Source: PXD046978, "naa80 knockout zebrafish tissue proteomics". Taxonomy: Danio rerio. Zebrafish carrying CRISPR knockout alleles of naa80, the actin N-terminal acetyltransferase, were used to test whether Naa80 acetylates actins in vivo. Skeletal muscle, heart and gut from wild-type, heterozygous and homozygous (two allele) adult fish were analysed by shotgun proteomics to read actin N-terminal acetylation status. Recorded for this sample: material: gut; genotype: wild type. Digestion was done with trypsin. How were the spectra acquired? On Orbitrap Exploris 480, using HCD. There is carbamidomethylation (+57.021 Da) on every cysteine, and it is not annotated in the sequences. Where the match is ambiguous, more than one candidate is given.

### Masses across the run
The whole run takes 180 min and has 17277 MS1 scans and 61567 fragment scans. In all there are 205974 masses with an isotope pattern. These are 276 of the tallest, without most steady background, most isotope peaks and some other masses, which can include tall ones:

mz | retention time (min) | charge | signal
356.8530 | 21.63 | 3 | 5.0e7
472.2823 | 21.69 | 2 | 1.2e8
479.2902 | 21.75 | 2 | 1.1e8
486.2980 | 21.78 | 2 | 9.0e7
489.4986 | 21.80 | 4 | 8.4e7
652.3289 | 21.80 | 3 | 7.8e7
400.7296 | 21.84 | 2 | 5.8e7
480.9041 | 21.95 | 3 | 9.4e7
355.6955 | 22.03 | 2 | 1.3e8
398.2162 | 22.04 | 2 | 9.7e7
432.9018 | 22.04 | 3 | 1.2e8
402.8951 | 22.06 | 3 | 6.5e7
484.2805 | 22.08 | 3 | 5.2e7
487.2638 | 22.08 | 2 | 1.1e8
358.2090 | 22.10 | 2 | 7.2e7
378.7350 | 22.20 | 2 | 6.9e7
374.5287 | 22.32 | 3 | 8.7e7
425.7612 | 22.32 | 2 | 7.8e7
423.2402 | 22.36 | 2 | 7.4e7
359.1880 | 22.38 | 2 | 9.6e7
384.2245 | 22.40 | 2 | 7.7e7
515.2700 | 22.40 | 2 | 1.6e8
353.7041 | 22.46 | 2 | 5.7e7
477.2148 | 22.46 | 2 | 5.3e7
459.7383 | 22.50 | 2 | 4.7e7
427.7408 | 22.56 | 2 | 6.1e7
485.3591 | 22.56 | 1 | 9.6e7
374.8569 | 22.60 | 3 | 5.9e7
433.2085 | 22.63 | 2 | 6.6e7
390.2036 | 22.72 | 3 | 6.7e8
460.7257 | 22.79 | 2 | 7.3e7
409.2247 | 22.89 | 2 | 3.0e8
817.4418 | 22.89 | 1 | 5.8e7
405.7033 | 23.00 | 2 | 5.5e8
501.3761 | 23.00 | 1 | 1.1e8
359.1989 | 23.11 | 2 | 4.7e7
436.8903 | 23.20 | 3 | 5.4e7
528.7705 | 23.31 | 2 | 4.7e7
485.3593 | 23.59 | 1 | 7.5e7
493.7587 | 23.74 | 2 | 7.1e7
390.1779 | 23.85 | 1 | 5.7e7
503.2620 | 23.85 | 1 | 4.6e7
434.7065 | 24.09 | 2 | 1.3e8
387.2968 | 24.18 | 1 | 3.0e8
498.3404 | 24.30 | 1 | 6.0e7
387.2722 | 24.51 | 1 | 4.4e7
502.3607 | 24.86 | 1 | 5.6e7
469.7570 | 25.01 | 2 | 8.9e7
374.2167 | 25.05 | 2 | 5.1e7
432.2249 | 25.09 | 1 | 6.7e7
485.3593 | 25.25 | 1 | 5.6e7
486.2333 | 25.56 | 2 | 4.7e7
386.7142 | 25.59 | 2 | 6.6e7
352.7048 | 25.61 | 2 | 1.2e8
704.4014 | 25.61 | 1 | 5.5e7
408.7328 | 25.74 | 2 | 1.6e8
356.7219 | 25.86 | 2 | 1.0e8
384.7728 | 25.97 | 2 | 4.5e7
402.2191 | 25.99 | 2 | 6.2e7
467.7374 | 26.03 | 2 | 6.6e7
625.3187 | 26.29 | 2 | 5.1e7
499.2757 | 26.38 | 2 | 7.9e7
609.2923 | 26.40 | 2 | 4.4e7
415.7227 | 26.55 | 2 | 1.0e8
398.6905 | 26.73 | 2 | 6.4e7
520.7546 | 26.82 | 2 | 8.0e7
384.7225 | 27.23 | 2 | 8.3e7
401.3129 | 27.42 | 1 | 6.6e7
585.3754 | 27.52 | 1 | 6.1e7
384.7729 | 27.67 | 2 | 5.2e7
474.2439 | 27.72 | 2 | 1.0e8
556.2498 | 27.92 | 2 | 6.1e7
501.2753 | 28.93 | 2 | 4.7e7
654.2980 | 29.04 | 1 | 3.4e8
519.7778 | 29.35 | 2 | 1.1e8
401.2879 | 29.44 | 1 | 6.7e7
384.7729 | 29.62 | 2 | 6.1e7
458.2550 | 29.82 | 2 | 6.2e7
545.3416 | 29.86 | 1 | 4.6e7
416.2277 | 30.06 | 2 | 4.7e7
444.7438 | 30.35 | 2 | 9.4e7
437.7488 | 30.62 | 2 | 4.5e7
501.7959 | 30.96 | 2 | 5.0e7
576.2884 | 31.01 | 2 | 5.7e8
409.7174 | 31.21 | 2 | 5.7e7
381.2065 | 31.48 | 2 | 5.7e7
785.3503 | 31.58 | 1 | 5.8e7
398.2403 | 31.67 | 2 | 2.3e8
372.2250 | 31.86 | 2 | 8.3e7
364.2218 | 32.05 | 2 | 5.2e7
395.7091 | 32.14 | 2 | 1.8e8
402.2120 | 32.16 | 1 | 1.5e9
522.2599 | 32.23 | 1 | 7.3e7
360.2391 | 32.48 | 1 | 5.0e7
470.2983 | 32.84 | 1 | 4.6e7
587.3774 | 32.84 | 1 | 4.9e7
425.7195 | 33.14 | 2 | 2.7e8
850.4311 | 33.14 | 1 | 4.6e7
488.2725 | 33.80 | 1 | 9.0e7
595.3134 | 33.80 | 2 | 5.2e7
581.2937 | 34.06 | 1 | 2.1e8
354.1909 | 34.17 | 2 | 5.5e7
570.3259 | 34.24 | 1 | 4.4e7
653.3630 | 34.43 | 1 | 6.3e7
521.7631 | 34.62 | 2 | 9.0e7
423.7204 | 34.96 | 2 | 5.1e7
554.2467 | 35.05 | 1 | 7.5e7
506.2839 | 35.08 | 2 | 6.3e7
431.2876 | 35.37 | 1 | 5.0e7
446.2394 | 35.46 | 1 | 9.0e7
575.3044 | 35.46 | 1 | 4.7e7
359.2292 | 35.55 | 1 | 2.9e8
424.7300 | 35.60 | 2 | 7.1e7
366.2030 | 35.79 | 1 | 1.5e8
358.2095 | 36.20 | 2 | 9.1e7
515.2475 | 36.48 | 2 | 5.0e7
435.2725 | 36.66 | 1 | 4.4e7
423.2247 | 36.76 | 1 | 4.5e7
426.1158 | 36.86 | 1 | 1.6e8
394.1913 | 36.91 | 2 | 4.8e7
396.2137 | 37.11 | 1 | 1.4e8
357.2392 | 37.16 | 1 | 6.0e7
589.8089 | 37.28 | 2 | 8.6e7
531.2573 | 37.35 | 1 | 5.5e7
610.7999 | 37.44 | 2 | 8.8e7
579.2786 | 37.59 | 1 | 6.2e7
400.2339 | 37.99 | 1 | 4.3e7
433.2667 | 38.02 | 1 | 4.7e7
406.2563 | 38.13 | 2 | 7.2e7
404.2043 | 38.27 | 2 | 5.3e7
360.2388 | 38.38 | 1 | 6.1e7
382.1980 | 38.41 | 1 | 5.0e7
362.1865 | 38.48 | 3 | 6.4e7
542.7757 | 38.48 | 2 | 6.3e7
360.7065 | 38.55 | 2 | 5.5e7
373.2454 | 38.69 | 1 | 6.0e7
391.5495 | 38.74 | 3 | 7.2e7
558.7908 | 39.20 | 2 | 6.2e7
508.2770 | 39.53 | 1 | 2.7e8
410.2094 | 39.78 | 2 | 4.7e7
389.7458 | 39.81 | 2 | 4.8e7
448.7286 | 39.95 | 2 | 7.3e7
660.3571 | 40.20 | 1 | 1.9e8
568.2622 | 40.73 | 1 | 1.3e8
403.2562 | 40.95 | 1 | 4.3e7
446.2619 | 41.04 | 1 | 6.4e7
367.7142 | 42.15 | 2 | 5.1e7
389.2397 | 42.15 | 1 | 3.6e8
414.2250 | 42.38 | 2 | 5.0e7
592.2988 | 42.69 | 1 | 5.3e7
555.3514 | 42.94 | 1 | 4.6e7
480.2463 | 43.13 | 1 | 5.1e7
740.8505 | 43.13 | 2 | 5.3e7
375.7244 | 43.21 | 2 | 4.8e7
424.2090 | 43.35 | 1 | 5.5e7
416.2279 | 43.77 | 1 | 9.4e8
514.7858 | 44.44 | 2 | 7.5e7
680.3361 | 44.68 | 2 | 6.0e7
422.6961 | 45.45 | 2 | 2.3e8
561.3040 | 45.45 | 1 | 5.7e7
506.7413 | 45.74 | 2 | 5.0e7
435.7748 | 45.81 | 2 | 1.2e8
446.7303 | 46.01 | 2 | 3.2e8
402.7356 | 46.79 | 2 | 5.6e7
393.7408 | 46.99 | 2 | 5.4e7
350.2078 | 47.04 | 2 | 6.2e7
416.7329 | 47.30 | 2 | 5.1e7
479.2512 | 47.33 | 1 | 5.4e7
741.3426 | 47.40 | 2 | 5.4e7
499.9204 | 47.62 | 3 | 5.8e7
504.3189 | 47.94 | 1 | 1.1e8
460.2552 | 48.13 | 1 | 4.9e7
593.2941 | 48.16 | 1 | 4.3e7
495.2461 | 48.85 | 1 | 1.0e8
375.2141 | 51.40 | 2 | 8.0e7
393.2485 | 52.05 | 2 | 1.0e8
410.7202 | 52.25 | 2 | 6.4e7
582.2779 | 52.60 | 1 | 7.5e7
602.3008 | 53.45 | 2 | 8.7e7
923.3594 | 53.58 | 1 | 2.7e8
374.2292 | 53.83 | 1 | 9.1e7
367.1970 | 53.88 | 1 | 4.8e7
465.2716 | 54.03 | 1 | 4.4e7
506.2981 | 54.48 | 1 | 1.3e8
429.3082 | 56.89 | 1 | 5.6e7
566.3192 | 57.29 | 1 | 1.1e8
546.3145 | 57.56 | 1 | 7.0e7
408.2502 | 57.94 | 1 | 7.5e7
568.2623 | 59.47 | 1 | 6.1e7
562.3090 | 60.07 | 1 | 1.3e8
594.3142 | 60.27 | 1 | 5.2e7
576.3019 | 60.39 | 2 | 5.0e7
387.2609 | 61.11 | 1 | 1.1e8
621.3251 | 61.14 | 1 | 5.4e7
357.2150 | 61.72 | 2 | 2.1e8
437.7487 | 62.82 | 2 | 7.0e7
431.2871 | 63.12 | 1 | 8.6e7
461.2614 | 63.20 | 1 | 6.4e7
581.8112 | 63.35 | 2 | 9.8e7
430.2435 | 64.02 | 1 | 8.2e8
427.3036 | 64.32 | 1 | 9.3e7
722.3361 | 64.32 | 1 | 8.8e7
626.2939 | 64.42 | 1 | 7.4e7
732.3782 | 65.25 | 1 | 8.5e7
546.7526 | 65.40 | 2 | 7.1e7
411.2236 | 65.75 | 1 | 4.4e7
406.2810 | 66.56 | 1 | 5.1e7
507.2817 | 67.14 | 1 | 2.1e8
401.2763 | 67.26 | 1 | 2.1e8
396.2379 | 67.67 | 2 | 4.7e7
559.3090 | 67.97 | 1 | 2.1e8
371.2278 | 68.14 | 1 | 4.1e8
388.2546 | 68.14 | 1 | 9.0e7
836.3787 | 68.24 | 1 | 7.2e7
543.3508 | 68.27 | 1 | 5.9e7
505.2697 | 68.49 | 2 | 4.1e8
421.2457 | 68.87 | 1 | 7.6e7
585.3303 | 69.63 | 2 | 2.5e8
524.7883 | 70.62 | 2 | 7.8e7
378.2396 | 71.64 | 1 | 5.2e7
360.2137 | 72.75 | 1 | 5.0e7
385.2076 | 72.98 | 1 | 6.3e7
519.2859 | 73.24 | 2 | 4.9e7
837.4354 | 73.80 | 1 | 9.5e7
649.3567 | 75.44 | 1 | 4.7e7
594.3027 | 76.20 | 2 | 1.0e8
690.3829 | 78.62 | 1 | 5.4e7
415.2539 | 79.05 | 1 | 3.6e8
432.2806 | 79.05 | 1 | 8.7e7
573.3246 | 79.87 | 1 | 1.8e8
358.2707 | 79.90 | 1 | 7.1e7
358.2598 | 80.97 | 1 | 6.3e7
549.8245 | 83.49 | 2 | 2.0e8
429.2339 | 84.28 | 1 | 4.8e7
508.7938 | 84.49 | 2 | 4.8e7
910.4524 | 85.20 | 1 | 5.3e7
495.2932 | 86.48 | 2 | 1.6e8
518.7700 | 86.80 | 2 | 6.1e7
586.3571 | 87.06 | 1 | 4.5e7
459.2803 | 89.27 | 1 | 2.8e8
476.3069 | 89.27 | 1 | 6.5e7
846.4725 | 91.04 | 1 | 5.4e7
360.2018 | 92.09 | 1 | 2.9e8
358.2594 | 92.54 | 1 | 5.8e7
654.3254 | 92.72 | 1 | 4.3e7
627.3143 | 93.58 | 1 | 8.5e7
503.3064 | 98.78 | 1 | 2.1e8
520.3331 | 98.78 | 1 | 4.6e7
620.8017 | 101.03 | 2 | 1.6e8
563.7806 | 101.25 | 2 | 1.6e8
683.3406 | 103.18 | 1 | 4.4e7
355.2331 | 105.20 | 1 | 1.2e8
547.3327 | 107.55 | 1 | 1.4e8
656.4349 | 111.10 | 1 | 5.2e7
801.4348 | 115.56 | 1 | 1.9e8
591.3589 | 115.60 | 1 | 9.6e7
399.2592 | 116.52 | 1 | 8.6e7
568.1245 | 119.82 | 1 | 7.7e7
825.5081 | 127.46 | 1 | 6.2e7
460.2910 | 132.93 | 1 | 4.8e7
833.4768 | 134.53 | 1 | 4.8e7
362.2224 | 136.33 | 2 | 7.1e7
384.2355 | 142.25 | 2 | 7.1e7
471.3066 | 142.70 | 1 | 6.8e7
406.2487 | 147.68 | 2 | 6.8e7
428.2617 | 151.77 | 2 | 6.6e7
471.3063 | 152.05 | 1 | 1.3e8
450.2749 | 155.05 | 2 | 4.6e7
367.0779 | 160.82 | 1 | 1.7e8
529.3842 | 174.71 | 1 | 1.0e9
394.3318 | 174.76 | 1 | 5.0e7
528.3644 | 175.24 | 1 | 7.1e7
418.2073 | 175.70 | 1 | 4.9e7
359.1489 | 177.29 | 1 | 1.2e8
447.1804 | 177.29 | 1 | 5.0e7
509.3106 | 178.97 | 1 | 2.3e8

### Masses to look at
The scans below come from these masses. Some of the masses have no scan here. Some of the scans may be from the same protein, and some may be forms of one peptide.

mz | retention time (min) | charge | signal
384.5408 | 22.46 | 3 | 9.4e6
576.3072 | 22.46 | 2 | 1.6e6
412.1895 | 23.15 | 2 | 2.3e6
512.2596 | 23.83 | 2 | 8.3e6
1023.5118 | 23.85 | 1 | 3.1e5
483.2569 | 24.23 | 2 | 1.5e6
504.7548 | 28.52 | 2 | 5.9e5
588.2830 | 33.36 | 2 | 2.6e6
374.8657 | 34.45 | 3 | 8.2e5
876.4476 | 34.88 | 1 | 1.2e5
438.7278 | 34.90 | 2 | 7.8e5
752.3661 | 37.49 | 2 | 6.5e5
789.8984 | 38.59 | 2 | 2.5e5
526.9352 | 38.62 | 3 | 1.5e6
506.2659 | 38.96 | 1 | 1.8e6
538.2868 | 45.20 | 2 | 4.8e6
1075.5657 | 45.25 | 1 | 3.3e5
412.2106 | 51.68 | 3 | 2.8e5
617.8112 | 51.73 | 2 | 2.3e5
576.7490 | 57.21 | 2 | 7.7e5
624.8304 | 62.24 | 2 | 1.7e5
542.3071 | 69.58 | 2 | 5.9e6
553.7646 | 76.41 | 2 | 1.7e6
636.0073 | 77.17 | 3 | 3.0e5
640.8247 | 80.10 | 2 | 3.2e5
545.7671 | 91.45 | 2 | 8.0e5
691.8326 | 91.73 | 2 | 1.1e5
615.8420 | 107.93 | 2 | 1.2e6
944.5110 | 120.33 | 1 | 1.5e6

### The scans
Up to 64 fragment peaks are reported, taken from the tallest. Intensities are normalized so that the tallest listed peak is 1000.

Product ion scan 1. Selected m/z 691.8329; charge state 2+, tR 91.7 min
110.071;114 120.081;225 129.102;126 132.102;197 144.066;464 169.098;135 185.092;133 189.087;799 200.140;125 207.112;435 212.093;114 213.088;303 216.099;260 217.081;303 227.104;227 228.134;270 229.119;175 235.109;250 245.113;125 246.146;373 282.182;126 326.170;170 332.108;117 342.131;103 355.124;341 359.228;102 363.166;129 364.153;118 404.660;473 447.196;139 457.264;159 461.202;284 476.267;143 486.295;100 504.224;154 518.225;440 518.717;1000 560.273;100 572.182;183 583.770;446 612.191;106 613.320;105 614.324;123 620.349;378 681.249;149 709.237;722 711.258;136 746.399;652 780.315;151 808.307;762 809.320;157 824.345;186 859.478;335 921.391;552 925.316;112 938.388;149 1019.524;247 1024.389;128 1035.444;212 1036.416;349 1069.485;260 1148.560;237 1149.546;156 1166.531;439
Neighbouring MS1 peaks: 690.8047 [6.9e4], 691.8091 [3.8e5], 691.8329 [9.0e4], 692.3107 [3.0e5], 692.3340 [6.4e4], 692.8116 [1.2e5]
Fragment matches: 120.081 is imm(F), 207.112 is a2, 235.109 is b2, 364.153 is b3, 476.267 is y4, 746.399 is y7, 859.478 is y8, 1019.524 is y9, 1148.560 is y10
Rank 1: SFECIGNVGIMR 80%
Protein: S-(hydroxymethyl)glutathione dehydrogenase (adh5, Q6NXA6), if the peptide is right

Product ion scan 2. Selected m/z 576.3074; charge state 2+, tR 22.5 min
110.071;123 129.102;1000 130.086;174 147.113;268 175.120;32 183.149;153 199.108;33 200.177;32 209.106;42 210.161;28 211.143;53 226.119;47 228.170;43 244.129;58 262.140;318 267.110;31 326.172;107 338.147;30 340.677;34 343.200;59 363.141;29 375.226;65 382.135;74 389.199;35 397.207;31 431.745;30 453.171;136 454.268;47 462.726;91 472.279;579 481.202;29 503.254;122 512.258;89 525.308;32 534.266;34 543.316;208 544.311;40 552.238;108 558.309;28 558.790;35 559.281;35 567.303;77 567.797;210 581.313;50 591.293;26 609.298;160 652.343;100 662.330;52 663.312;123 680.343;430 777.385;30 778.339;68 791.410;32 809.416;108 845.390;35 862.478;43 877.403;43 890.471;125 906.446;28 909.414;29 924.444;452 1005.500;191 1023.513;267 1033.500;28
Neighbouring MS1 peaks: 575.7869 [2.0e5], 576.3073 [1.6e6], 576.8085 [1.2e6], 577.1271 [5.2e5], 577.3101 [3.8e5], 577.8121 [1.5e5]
Fragment matches: 110.071 is imm(H), 129.102 is y1-H2O, 130.086 is y1-NH3, 147.113 is y1, 200.177 is a2, 210.161 is b2-H2O, 211.143 is b2-NH3, 228.170 is b2, 244.129 is y2-H2O, 262.140 is y2, 267.110 is internal EH, 326.172 is b3-NH3, 338.147 is internal EHA, 340.677 is b6++, 343.200 is b3, 375.226 is y3, 382.135 is internal DEH, 389.199 is b7++, 397.207 is internal APLD, 453.171 is internal DEHA, 454.268 is y4-H2O, 462.726 is y8++, 472.279 is y4, 481.202 is internal VDEH, 503.254 is b9++, 512.258 is y9++, 525.308 is y5-H2O, 543.316 is y5, 567.303 is parent-H2O++, 567.797 is parent-NH3++, 591.293 is b5-H2O, 609.298 is b5, 652.343 is a6, 662.330 is b6-H2O, 663.312 is b6-NH3, 680.343 is b6, 777.385 is b7, 791.410 is y7-H2O, 809.416 is y7, 862.478 is a8, 890.471 is b8, 906.446 is y8-H2O, 924.444 is y8, 1005.500 is b9, 1023.513 is y9
Rank 1: KVDEHAPLDK 99%
Protein: S-(hydroxymethyl)glutathione dehydrogenase (adh5, Q6NXA6)

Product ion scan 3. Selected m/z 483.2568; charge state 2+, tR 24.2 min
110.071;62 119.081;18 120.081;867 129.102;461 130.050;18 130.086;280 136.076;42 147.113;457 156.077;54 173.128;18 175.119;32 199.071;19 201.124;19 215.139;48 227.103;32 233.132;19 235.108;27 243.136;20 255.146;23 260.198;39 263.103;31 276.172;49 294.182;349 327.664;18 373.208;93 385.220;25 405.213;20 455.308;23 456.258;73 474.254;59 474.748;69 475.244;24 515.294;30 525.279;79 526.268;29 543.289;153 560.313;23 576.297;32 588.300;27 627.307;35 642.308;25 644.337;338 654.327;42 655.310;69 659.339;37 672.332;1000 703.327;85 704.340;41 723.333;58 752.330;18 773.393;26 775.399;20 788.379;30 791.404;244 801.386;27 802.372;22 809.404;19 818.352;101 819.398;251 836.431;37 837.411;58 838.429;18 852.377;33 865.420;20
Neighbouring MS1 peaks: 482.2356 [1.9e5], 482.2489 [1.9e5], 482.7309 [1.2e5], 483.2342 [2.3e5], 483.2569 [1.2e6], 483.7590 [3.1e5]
Fragment matches: 120.081 is imm(F), 129.102 is y1-H2O, 130.086 is y1-NH3, 147.113 is y1, 276.172 is y2-H2O, 294.182 is y2, 327.664 is b6-H2O++, 405.213 is y3-H2O, 456.258 is b4, 474.254 is parent-H2O++, 474.748 is parent-NH3++, 515.294 is a5, 525.279 is b5-H2O, 526.268 is b5-NH3, 543.289 is b5, 644.337 is a6, 654.327 is b6-H2O, 655.310 is b6-NH3, 672.332 is b6, 791.404 is a7, 801.386 is b7-H2O, 802.372 is b7-NH3, 809.404 is y7, 819.398 is b7
Rank 1: REAVSEFK 95%
Protein: Leucine-rich repeat and coiled-coil domain-containing protein 1 (lrrcc1, F1R597)

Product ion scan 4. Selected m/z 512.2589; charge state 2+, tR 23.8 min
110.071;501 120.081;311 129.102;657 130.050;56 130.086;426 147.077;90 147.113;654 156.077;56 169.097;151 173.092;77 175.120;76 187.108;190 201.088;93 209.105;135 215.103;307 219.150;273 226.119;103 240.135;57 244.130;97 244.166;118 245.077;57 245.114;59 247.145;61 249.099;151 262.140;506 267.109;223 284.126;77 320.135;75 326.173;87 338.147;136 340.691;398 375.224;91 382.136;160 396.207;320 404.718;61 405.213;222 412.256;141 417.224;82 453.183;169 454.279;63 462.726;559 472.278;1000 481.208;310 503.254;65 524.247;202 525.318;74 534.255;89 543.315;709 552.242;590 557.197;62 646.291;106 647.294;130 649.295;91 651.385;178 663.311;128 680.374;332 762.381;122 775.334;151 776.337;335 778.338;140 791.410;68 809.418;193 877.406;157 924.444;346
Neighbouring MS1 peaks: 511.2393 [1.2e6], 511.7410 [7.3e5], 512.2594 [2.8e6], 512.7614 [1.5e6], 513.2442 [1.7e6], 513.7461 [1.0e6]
Relative to scan 2, the neutral mass is about 128.10 Da lighter. Recurring here: scan 2's y1, y2, y3, y4, y5, y7, y8 and y8++. Moved by the same mass: scan 2's b3 to 215.103 (b2 here), b5 to 481.208 (b4 here), b6 to 552.242 (b5 here), b7 to 649.295 (b6 here), b8 to 762.381 (b7 here).
Fragment matches: 110.071 is imm(H), 129.102 is y1-H2O, 130.086 is y1-NH3, 147.113 is y1, 169.097 is internal AP, 187.108 is a2, 209.105 is internal HA, 215.103 is b2, 244.130 is y2-H2O, 245.077 is internal DE, 245.114 is y2-NH3, 249.099 is internal EH-H2O, 262.140 is y2, 267.109 is internal EH, 320.135 is internal EHA-H2O, 326.173 is internal PLD, 338.147 is internal EHA, 340.691 is y6++, 375.224 is y3, 382.136 is internal DEH, 396.207 is y7-H2O++, 405.213 is y7++, 462.726 is y8++, 472.278 is y4, 481.208 is b4, 503.254 is parent-H2O++, 524.247 is a5, 543.315 is y5, 552.242 is b5, 649.295 is b6, 680.374 is y6, 762.381 is b7, 791.410 is y7-H2O, 809.418 is y7, 877.406 is b8, 924.444 is y8
Rank 1: VDEHAPLDK 99%
Protein: S-(hydroxymethyl)glutathione dehydrogenase (adh5, Q6NXA6)

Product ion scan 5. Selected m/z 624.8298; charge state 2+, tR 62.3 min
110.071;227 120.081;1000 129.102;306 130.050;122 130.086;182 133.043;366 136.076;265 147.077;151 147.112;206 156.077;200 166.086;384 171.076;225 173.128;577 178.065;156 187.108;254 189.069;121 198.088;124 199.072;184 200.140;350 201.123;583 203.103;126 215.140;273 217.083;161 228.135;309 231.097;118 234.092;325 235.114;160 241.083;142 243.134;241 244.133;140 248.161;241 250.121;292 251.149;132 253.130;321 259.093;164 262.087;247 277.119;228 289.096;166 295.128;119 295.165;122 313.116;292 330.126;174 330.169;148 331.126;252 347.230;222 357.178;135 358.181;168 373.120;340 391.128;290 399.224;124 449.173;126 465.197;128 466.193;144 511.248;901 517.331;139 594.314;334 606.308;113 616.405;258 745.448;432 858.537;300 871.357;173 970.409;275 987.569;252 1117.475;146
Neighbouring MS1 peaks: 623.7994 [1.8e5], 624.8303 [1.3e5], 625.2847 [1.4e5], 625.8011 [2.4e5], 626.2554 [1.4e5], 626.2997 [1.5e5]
Fragment matches: 129.102 is y1-H2O, 130.086 is y1-NH3, 133.043 is a1, 147.112 is y1, 234.092 is a2, 248.161 is y2, 262.087 is b2, 347.230 is y3, 373.120 is b3-H2O, 391.128 is b3, 399.224 is internal EVAV, 517.331 is y5, 616.405 is y6, 745.448 is y7, 858.537 is y8, 987.569 is y9
Rank 1: CTELEVAVVTK 99%
Protein: Proteasome subunit alpha type (psma6l, Q6GQM3)

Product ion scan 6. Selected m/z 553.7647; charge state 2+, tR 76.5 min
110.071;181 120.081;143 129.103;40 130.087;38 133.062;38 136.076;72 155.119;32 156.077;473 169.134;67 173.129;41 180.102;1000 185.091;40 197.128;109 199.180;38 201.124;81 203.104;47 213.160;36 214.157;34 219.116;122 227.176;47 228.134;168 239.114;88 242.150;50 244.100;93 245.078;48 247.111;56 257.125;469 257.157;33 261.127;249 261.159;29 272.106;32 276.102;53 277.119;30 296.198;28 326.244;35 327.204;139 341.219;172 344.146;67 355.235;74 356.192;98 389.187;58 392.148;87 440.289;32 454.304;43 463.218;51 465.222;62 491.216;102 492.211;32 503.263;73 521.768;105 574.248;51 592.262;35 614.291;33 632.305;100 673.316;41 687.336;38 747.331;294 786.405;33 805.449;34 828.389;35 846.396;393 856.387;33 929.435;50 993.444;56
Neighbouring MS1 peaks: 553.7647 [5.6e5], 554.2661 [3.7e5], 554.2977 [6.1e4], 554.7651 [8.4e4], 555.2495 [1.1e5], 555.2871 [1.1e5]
Fragment matches: 110.071 is imm(H), 120.081 is imm(F), 156.077 is y1, 173.129 is internal VT-CO, 197.128 is b2-CH4SO, 201.124 is internal VT, 219.116 is internal M(+15.99)V-CO, 239.114 is y2-H2O, 245.078 is internal DE, 247.111 is internal M(+15.99)V, 257.125 is y2, 261.127 is b2, 277.119 is internal EF, 296.198 is b3-CH4SO, 344.146 is internal VDE, 356.192 is y3, 392.148 is internal DEF, 491.216 is internal VDEF, 503.263 is y4, 521.768 is parent-CH4SO++, 614.291 is y5-H2O, 632.305 is y5, 687.336 is b6-CH4SO, 747.331 is y6, 786.405 is b7-CH4SO, 828.389 is y7-H2O, 846.396 is y7, 929.435 is y8-CH4SO, 993.444 is y8
Rank 1: LM(+15.99)VDEFVTH 99%
Protein: S-(hydroxymethyl)glutathione dehydrogenase (adh5, Q6NXA6)

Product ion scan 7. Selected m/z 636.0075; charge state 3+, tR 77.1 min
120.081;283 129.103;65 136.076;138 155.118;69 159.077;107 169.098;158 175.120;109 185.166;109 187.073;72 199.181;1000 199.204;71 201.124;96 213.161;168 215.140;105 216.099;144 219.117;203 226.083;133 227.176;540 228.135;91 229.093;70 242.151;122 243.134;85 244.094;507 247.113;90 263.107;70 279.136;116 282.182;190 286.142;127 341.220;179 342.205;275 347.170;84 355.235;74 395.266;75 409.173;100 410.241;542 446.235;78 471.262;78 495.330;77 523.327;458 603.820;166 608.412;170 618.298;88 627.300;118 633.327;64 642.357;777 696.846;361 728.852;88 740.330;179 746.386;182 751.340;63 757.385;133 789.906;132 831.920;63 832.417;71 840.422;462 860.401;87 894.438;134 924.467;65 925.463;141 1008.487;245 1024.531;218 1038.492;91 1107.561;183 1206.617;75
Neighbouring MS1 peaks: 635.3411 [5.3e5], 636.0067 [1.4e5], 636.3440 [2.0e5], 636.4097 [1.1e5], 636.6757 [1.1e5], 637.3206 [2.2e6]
Fragment matches: 159.077 is internal GE-CO, 175.120 is y1, 187.073 is internal GE, 199.181 is a2, 215.140 is internal IT, 227.176 is b2, 286.142 is internal VGE, 347.170 is y3, 446.235 is y4, 603.820 is y11++, 642.357 is y6, 696.846 is y13++, 746.386 is y14++, 757.385 is y7, 789.906 is y15++, 831.920 is y16-NH3++, 832.417 is y16-NH3++ isotope, 840.422 is y16++, 894.438 is y8, 1008.487 is y9, 1107.561 is y10, 1206.617 is y11
Rank 1: LITSVGEVVNHDPVVGDR 99%
Protein: Alpha-1,4 glucan phosphorylase (pygb, A4IG19)

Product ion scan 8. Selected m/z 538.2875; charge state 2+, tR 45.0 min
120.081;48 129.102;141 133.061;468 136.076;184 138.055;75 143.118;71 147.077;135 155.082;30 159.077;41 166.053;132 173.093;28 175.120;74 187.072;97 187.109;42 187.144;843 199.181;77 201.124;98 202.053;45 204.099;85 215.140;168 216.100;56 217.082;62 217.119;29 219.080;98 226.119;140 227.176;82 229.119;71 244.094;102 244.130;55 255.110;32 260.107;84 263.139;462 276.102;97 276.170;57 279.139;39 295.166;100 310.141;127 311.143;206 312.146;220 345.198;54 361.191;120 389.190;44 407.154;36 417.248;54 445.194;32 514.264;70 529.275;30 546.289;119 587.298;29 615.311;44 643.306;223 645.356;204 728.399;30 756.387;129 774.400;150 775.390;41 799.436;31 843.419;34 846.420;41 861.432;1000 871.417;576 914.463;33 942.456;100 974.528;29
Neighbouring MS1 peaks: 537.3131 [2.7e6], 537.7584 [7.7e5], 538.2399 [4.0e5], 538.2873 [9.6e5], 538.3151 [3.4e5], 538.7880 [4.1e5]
Fragment matches: 175.120 is y1, 187.144 is a2, 215.140 is b2, 417.248 is y3, 445.194 is internal SEVE, 529.275 is parent-H2O++, 546.289 is y4, 645.356 is y5, 756.387 is y6-H2O, 774.400 is y6, 843.419 is y7-H2O, 861.432 is y7, 974.528 is y8
Rank 1: TLSEVEIER 99%
Protein: Proteasome subunit alpha type (psma6l, Q6GQM3)

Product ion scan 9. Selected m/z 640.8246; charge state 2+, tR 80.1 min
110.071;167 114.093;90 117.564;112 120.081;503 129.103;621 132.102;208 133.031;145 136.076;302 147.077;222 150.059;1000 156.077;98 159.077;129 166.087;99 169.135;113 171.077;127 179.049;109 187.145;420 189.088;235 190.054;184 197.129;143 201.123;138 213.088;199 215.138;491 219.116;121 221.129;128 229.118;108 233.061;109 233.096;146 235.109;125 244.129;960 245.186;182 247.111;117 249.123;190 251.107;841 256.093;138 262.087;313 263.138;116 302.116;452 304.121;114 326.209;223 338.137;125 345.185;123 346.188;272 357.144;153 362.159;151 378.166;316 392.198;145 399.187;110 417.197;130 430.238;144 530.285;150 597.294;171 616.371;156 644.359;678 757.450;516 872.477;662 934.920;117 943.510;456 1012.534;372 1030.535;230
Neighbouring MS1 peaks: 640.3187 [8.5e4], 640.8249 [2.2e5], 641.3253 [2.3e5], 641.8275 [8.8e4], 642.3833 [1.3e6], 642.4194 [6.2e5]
Fragment matches: 150.059 is y1, 233.096 is y2-H2O, 251.107 is y2, 338.137 is y3, 417.197 is internal SDTL, 430.238 is b4, 616.371 is a6, 644.359 is b6, 757.450 is b7, 872.477 is b8, 943.510 is b9, 1012.534 is b10-H2O, 1030.535 is b10
Rank 1: KVSDTLLDASTM 99%
Protein: Proteasome subunit alpha type (psma6l, Q6GQM3)

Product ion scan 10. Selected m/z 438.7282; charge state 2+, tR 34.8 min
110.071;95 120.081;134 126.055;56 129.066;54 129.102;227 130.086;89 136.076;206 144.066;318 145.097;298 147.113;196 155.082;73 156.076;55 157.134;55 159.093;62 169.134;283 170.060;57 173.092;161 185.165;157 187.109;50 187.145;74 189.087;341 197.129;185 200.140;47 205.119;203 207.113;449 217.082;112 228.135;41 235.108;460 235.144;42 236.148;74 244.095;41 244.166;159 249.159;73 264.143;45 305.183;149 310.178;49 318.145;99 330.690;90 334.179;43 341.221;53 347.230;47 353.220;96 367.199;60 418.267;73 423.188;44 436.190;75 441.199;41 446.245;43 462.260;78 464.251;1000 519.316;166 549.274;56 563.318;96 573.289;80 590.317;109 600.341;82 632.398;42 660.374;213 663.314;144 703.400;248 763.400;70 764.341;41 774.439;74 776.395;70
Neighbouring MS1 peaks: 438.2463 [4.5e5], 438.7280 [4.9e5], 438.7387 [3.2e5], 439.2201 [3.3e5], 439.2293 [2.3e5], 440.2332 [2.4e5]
Fragment matches: 129.102 is y1-H2O, 130.086 is y1-NH3, 136.076 is imm(Y), 147.113 is y1, 189.087 is a2, 217.082 is b2, 310.178 is y2, 318.145 is internal PGY, 330.690 is y6++, 367.199 is y3, 464.251 is y4, 563.318 is y5, 660.374 is y6
Rank 1: DTPVPGYK 99%
Protein: Alpha-1,4 glucan phosphorylase (pygb, A4IG19)

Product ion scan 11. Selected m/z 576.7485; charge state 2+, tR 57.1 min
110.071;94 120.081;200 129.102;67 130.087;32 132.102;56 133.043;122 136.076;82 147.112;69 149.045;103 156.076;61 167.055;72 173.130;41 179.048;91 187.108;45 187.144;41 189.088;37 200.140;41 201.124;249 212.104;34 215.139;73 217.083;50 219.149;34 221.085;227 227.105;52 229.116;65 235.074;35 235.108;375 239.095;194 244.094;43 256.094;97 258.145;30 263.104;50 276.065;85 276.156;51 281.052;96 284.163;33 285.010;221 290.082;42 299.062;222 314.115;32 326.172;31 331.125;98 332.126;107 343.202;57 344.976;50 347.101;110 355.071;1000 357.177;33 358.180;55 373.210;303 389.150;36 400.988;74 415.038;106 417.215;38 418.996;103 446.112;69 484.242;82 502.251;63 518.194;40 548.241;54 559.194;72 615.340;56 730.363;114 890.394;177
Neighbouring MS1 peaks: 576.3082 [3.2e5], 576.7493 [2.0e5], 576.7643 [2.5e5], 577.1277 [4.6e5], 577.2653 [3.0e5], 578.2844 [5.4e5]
Fragment matches: 120.081 is imm(F), 129.102 is y1-H2O, 130.087 is y1-NH3, 133.043 is imm(C(cam)), 147.112 is y1, 235.108 is a2, 258.145 is y2-H2O, 263.104 is b2, 276.156 is y2, 357.177 is y6-NH3++, 373.210 is y3, 389.150 is internal CDI, 484.242 is y4-H2O, 502.251 is y4, 518.194 is internal CDIE, 615.340 is y5, 730.363 is y6, 890.394 is y7
Rank 1: DFCDIEPEK 99%
Protein: Alpha-1,4 glucan phosphorylase (pygb, A4IG19)

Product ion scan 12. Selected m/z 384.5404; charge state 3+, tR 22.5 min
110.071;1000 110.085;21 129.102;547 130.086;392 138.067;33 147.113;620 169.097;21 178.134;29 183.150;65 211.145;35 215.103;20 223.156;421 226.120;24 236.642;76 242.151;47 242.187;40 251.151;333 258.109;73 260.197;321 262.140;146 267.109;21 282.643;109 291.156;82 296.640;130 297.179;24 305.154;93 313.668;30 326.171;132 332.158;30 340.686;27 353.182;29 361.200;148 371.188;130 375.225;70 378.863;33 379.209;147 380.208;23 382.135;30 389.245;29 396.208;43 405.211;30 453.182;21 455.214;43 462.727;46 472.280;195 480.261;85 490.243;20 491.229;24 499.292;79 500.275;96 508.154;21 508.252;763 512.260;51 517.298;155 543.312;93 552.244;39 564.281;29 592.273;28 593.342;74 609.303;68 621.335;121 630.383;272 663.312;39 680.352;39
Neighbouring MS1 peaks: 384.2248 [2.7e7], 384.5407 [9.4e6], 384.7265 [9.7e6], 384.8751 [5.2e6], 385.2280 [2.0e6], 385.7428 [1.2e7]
The same neutral mass as scan 2, at another charge and at about the same time. Recurring here: scan 2's b5, y1, y2, y3, y4, y5, y8++ and y9++.
Fragment matches: 110.071 is imm(H), 129.102 is y1-H2O, 130.086 is y1-NH3, 147.113 is y1, 169.097 is internal AP, 211.145 is b2-NH3, 215.103 is internal VD, 236.642 is y4++, 262.140 is y2, 267.109 is internal EH, 296.640 is b5-NH3++, 305.154 is b5++, 326.171 is b3-NH3, 332.158 is b6-NH3++, 340.686 is y6++, 375.225 is y3, 378.863 is parent-NH3+++, 382.135 is internal DEH, 396.208 is y7-H2O++, 405.211 is y7++, 455.214 is b4-NH3, 462.727 is y8++, 472.280 is y4, 512.260 is y9++, 543.312 is y5, 592.273 is b5-NH3, 609.303 is b5, 663.312 is b6-NH3
Rank 1: KVDEHAPLDK 99%
Protein: S-(hydroxymethyl)glutathione dehydrogenase (adh5, Q6NXA6)

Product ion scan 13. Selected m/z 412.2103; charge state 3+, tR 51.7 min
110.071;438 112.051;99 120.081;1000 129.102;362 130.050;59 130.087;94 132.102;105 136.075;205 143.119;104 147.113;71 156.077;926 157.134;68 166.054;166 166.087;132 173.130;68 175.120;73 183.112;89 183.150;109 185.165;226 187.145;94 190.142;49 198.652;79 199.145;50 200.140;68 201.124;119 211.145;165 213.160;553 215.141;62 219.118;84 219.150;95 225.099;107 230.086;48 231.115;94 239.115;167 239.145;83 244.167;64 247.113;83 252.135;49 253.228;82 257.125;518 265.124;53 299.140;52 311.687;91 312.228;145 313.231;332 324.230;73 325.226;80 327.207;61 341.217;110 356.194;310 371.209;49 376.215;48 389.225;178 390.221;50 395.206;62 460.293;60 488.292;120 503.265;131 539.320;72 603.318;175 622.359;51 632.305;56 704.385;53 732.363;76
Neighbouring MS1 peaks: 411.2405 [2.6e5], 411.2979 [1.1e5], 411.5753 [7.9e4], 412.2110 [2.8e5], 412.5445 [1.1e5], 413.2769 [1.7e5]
Against scan 6, this peptide measures about 128.09 Da heavier. The peaks in common include that scan's y1, y2, y3, y4 and y5. Shifted by that mass: scan 6's b2 to 389.225 (b3 here).
Fragment matches: 110.071 is imm(H), 120.081 is imm(F), 156.077 is y1, 173.130 is internal VT-CO, 183.112 is internal VT-H2O, 201.124 is internal VT, 219.118 is internal M(+15.99)V-CO, 239.115 is y2-H2O, 247.113 is internal M(+15.99)V, 252.135 is y4++, 257.125 is y2, 325.226 is b3-CH4SO, 356.194 is y3, 371.209 is b3-H2O, 389.225 is b3, 460.293 is a4, 488.292 is b4, 503.265 is y4, 539.320 is b5-CH4SO, 603.318 is b5, 632.305 is y5, 732.363 is b6
Rank 1: KLM(+15.99)VDEFVTH 99%
Protein: S-(hydroxymethyl)glutathione dehydrogenase (adh5, Q6NXA6)

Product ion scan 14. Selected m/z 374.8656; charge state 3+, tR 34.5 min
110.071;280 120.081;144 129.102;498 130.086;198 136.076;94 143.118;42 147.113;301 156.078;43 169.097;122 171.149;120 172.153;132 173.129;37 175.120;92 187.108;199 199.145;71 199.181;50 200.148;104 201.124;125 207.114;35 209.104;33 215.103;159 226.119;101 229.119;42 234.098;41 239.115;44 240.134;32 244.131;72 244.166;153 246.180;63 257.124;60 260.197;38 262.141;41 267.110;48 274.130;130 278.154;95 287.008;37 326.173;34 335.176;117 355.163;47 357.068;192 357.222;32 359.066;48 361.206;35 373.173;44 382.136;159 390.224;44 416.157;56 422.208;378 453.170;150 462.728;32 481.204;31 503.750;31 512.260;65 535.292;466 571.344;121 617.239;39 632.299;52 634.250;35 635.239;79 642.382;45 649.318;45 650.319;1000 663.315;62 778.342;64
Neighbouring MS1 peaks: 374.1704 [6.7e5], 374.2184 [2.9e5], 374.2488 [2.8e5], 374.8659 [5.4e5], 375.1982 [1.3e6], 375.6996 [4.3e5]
Compared with scan 4, the neutral mass is about 99.07 Da heavier. Recurring here: that scan's b2 and b4. Shifted by that mass, divided by the ion's charge: that scan's y1 to 246.180 (y2 here), y2 to 361.206 (y3 here), y4 to 571.344 (y5 here), y5 to 642.382 (y6 here), y6++ to 390.224 (y7++ here).
Fragment matches: 110.071 is imm(H), 187.108 is a2, 215.103 is b2, 246.180 is y2, 361.206 is y3, 390.224 is y7++, 481.204 is b4, 503.750 is y9-NH3++, 512.260 is y9++, 571.344 is y5, 642.382 is y6
Rank 1: VDEHAPLDKV 90%
Protein: S-(hydroxymethyl)glutathione dehydrogenase (adh5, Q6NXA6)

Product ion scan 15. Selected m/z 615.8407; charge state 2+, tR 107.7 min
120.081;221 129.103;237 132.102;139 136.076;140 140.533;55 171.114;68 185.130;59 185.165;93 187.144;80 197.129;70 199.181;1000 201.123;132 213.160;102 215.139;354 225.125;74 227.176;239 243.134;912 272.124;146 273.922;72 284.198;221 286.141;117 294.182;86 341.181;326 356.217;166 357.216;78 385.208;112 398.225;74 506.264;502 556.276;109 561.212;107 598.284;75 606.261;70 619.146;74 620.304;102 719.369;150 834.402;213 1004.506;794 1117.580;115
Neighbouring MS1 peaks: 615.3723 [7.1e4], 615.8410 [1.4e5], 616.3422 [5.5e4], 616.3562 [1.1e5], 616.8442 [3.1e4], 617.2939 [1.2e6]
Fragment matches: 120.081 is imm(F), 171.114 is internal IG, 199.181 is a2, 227.176 is b2, 284.198 is b3, 286.141 is internal GID, 294.182 is y2, 341.181 is internal PDK, 385.208 is internal GIDV, 506.264 is y4, 620.304 is y5, 719.369 is y6, 834.402 is y7, 1004.506 is y9, 1117.580 is y10
Rank 1: IIGIDVNPDKF 99%
Protein: S-(hydroxymethyl)glutathione dehydrogenase (adh5, Q6NXA6)

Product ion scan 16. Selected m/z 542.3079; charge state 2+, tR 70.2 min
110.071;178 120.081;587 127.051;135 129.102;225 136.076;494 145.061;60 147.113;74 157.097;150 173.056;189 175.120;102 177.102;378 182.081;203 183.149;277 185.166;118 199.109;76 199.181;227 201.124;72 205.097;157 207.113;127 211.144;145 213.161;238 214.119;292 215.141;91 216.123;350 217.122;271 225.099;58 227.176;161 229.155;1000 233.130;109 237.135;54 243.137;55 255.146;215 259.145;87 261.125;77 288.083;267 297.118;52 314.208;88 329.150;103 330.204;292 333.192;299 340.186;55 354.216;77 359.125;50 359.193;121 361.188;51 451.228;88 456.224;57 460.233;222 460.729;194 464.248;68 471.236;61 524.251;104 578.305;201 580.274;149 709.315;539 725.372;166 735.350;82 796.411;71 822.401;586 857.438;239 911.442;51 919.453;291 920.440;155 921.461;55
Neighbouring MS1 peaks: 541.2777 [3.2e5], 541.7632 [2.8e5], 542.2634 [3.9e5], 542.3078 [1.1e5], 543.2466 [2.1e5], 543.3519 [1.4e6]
Fragment matches: 129.102 is y1-H2O, 147.113 is y1, 199.181 is a2, 227.176 is b2, 359.193 is y3, 857.438 is y8
Rank 1: IIGIDVNPDK 30%
Protein: S-(hydroxymethyl)glutathione dehydrogenase (adh5, Q6NXA6), if the peptide is right

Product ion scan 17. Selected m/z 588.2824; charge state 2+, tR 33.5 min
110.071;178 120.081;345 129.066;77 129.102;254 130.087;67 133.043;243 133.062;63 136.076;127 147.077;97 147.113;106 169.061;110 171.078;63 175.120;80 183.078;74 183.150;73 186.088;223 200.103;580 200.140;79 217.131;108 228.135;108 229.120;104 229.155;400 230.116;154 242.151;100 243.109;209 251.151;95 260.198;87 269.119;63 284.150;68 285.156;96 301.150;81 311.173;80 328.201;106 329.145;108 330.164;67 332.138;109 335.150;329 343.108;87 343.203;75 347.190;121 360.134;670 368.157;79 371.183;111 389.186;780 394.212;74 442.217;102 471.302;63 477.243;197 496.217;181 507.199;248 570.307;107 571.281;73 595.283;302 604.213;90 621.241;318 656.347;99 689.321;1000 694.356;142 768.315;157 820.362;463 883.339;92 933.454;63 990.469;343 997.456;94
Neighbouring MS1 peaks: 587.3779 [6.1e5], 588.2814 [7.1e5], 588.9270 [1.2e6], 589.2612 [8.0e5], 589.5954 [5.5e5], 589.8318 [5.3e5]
Fragment matches: 169.061 is b2-NH3, 175.120 is y1, 186.088 is b2, 243.109 is b3, 477.243 is y4, 689.321 is y6, 820.362 is y7, 933.454 is y8, 990.469 is y9
Rank 1: GQGLMPDNTSR 90%
Protein: S-(hydroxymethyl)glutathione dehydrogenase (adh5, Q6NXA6)

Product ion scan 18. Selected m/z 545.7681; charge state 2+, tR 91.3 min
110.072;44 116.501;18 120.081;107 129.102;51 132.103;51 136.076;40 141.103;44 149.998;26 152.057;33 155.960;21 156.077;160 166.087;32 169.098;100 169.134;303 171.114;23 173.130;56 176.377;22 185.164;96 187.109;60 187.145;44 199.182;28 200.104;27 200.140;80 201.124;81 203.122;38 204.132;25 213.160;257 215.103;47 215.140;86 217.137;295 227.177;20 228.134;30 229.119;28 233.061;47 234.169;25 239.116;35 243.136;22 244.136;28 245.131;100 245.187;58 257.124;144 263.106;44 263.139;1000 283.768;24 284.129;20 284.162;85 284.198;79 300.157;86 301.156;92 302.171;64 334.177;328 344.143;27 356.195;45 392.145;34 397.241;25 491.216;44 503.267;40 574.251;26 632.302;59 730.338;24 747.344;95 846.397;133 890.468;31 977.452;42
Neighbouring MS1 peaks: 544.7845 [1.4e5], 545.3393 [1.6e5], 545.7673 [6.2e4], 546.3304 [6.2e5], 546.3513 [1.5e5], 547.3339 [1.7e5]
Relative to scan 6, the neutral mass is about 15.99 Da lighter. Shared peaks include that scan's y1, y2, y3, y4, y5, y6 and y7. Moved by the same mass: that scan's b2 to 245.131, y8 to 977.452.
Fragment matches: 110.072 is imm(H), 120.081 is imm(F), 156.077 is y1, 217.137 is a2, 239.116 is y2-H2O, 245.131 is b2, 257.124 is y2, 356.195 is y3, 392.145 is internal DEF, 491.216 is internal VDEF, 503.267 is y4, 632.302 is y5, 747.344 is y6, 846.397 is y7, 977.452 is y8
Rank 1: LMVDEFVTH 99%
Protein: S-(hydroxymethyl)glutathione dehydrogenase (adh5, Q6NXA6)

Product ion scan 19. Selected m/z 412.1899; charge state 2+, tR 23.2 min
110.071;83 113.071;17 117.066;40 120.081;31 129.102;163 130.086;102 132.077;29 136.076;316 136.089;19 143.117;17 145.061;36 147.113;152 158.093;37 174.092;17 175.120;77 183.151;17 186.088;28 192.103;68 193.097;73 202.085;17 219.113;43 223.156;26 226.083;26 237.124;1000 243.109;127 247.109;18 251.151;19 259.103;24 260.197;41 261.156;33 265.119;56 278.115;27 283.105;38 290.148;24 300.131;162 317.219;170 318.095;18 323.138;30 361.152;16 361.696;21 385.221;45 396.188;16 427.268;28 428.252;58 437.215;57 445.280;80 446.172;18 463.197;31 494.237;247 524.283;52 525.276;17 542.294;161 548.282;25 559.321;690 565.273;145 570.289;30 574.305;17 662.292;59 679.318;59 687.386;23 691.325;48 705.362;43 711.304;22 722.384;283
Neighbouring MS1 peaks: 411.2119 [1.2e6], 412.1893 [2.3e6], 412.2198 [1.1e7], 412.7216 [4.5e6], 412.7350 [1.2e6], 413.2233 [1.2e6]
Fragment matches: 117.066 is a2, 120.081 is imm(F), 145.061 is b2, 158.093 is y1-NH3, 175.120 is y1, 259.103 is b3, 290.148 is y2, 437.215 is y3, 494.237 is y4, 565.273 is y5, 662.292 is y6-NH3, 679.318 is y6
Rank 1: GSNAGFDR 95%
Protein: Proteasome subunit alpha type (psma6l, Q6GQM3)

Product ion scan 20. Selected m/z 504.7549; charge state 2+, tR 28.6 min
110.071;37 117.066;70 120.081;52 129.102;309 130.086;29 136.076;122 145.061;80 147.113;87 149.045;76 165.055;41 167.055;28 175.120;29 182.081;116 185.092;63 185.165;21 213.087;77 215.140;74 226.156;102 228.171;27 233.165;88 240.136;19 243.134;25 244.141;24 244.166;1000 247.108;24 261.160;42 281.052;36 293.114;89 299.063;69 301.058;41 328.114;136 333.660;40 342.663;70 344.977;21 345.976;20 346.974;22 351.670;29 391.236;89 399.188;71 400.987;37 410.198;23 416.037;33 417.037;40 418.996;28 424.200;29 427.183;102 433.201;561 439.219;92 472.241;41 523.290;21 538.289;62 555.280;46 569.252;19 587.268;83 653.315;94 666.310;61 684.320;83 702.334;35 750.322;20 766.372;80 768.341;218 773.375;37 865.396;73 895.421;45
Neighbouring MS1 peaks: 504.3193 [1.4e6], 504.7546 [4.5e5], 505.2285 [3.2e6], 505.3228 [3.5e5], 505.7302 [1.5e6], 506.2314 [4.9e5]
Fragment matches: 129.102 is y1-H2O, 130.086 is y1-NH3, 136.076 is imm(Y), 147.113 is y1, 215.140 is a2, 228.171 is y2-H2O, 243.134 is b2, 523.290 is y4, 766.372 is y6, 895.421 is y7
Rank 1: LENEYNVK 65%
Protein: Alpha-1,4 glucan phosphorylase (pygb, A4IG19), if the peptide is right

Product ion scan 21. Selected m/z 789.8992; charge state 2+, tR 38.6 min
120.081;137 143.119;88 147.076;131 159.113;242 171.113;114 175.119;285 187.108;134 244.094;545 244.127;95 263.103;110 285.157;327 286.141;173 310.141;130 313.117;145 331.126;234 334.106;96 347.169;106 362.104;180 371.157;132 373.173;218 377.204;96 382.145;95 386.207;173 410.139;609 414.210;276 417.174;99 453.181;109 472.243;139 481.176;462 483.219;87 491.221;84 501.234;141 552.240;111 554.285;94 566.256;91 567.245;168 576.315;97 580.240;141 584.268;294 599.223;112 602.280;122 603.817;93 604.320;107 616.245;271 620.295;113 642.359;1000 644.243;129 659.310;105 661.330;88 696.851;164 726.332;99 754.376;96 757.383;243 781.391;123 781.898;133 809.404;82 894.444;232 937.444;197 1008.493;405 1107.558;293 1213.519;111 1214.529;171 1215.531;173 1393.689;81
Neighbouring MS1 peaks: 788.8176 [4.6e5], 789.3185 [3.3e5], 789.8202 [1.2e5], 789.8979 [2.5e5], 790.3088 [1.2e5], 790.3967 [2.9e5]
Relative to scan 7, this peptide measures about 327.22 Da lighter. Recurring here: scan 7's y3, y6, y7, y8, y9, y10, y11++ and y13++.
Fragment matches: 159.113 is a2, 175.119 is y1, 187.108 is b2, 244.127 is b3, 286.141 is internal VGE, 347.169 is y3, 373.173 is b4, 472.243 is b5, 554.285 is y10++, 603.817 is y11++, 604.320 is y11++ isotope, 642.359 is y6, 696.851 is y13++, 757.383 is y7, 781.391 is parent-NH3++, 781.898 is parent-NH3++ isotope, 894.444 is y8, 937.444 is b9, 1008.493 is y9, 1107.558 is y10
Rank 1: SVGEVVNHDPVVGDR 99%
Protein: Alpha-1,4 glucan phosphorylase (pygb, A4IG19)

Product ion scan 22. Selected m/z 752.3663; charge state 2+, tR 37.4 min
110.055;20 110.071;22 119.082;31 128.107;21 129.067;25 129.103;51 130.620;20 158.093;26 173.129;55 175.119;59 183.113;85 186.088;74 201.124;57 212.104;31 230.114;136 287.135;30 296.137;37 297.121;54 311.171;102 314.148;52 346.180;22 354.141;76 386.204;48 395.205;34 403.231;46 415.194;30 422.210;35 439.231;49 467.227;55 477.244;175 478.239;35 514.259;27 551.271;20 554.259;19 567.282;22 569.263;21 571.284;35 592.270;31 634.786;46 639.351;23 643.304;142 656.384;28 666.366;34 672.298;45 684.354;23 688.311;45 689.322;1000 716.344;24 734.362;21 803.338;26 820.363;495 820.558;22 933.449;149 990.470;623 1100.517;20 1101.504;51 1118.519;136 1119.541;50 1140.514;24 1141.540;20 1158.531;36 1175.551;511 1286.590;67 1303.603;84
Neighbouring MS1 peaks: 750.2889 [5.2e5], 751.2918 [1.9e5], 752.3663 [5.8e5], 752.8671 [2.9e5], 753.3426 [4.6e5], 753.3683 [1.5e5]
Compared with scan 17, this peptide measures about 328.17 Da heavier. The peaks in common include that scan's y1, y4, y6, y7, y8 and y9. Moved by the same mass: scan 17's b2 to 514.259 (b5 here), b3 to 571.284 (b6 here).
Fragment matches: 158.093 is y1-NH3, 173.129 is a2, 175.119 is y1, 183.113 is b2-H2O, 186.088 is internal QG, 201.124 is b2, 212.104 is internal TQ-H2O, 230.114 is internal TQ, 287.135 is internal TQG, 311.171 is b3-H2O, 314.148 is internal QGQ, 386.204 is b4, 415.194 is internal TQGQ, 467.227 is y8++, 477.244 is y4, 514.259 is b5, 554.259 is b6-NH3, 571.284 is b6, 592.270 is y5, 643.304 is y12-H2O++, 666.366 is b7-H2O, 672.298 is y6-NH3, 689.322 is y6, 803.338 is y7-NH3, 820.363 is y7, 933.449 is y8, 990.470 is y9, 1100.517 is y10-H2O, 1101.504 is y10-NH3, 1118.519 is y10, 1141.540 is b11, 1158.531 is y11-NH3, 1175.551 is y11, 1286.590 is y12-NH3, 1303.603 is y12
Rank 1: VTQGQGLMPDNTSR 99%
Protein: S-(hydroxymethyl)glutathione dehydrogenase (adh5, Q6NXA6)

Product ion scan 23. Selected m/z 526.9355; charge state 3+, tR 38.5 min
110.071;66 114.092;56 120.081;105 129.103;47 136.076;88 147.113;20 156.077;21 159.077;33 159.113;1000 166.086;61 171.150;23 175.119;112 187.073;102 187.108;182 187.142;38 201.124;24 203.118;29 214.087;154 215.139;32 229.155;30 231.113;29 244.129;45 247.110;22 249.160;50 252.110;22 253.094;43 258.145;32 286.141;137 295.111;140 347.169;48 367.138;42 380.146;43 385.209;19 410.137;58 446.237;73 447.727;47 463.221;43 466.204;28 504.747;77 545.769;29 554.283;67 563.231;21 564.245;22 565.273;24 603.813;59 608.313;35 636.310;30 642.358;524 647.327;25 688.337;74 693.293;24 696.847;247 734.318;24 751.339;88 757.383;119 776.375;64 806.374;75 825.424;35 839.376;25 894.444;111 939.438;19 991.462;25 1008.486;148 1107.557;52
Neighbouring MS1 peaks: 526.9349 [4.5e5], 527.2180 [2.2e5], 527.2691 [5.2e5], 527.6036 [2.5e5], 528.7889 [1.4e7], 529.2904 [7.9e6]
Same neutral mass as scan 21, at another charge and at about the same time. Recurring here: that scan's y6, y7, y8, y9, y10, y10++, y11++ and y13++.
Fragment matches: 110.071 is imm(H), 159.077 is internal GE-CO, 159.113 is a2, 175.119 is y1, 187.073 is internal GE, 187.108 is b2, 244.129 is b3, 252.110 is internal NH, 253.094 is internal HD, 286.141 is internal VGE, 347.169 is y3, 367.138 is internal NHD, 385.209 is internal VGEV, 446.237 is y4, 447.727 is y8++, 466.204 is internal VNHD, 504.747 is y9++, 545.769 is y10-NH3++, 554.283 is y10++, 603.813 is y11++, 642.358 is y6, 688.337 is y13-NH3++, 696.847 is y13++, 757.383 is y7, 894.444 is y8, 991.462 is y9-NH3, 1008.486 is y9, 1107.557 is y10
Rank 1: SVGEVVNHDPVVGDR 99%
Protein: Alpha-1,4 glucan phosphorylase (pygb, A4IG19)

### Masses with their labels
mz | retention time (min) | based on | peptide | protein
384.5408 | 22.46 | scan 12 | KVDEHAPLDK | adh5
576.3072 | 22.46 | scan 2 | KVDEHAPLDK | adh5
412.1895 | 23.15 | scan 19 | GSNAGFDR | psma6l
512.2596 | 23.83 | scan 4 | VDEHAPLDK | adh5
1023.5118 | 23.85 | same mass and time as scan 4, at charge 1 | VDEHAPLDK | adh5
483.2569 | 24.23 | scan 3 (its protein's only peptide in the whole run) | REAVSEFK | lrrcc1 (rests on one peptide)
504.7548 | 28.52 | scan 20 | LENEYNVK (uncertain) | pygb, if the peptide is right
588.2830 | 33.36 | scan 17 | GQGLMPDNTSR | adh5
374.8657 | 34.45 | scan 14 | VDEHAPLDKV | adh5
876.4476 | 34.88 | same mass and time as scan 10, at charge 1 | DTPVPGYK | pygb
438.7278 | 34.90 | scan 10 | DTPVPGYK | pygb
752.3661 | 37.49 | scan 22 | VTQGQGLMPDNTSR | adh5
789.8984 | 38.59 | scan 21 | SVGEVVNHDPVVGDR | pygb
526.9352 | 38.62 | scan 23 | SVGEVVNHDPVVGDR | pygb
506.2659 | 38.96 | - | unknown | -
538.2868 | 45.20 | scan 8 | TLSEVEIER | psma6l
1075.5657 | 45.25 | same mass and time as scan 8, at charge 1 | TLSEVEIER | psma6l
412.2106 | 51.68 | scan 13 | KLM(+15.99)VDEFVTH | adh5
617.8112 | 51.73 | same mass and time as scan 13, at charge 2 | KLM(+15.99)VDEFVTH | adh5
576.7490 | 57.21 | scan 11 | DFCDIEPEK | pygb
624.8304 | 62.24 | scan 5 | CTELEVAVVTK | psma6l
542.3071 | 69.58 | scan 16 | IIGIDVNPDK (only a guess) | adh5, if the peptide is right
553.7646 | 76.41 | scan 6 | LM(+15.99)VDEFVTH | adh5
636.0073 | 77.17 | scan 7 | LITSVGEVVNHDPVVGDR | pygb
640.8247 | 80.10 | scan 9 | KVSDTLLDASTM | psma6l
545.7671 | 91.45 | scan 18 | LMVDEFVTH | adh5
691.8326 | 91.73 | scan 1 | SFECIGNVGIMR (uncertain) | adh5, if the peptide is right
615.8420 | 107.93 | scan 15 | IIGIDVNPDKF | adh5
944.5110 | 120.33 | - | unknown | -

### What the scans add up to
- Scans 2, 4, 6, 12, 13, 14, 15, 17, 18 and 22: 8 peptides of S-(hydroxymethyl)glutathione dehydrogenase (adh5, Q6NXA6). These scans cover residues 118-131, 161-171, 221-231 and 341-350 of its 376 residues. Scans 1 and 16 may belong here too.
- Scans 5, 8, 9 and 19: 4 peptides of Proteasome subunit alpha type (psma6l, Q6GQM3). These scans cover residues 4-11, 55-66, 218-228 and 235-243 of its 252 residues.
- Scans 7, 10, 11, 21 and 23: 4 peptides of Alpha-1,4 glucan phosphorylase (pygb, A4IG19). These scans cover residues 228-235, 471-479 and 623-640 of its 843 residues. Scan 20 may belong here too.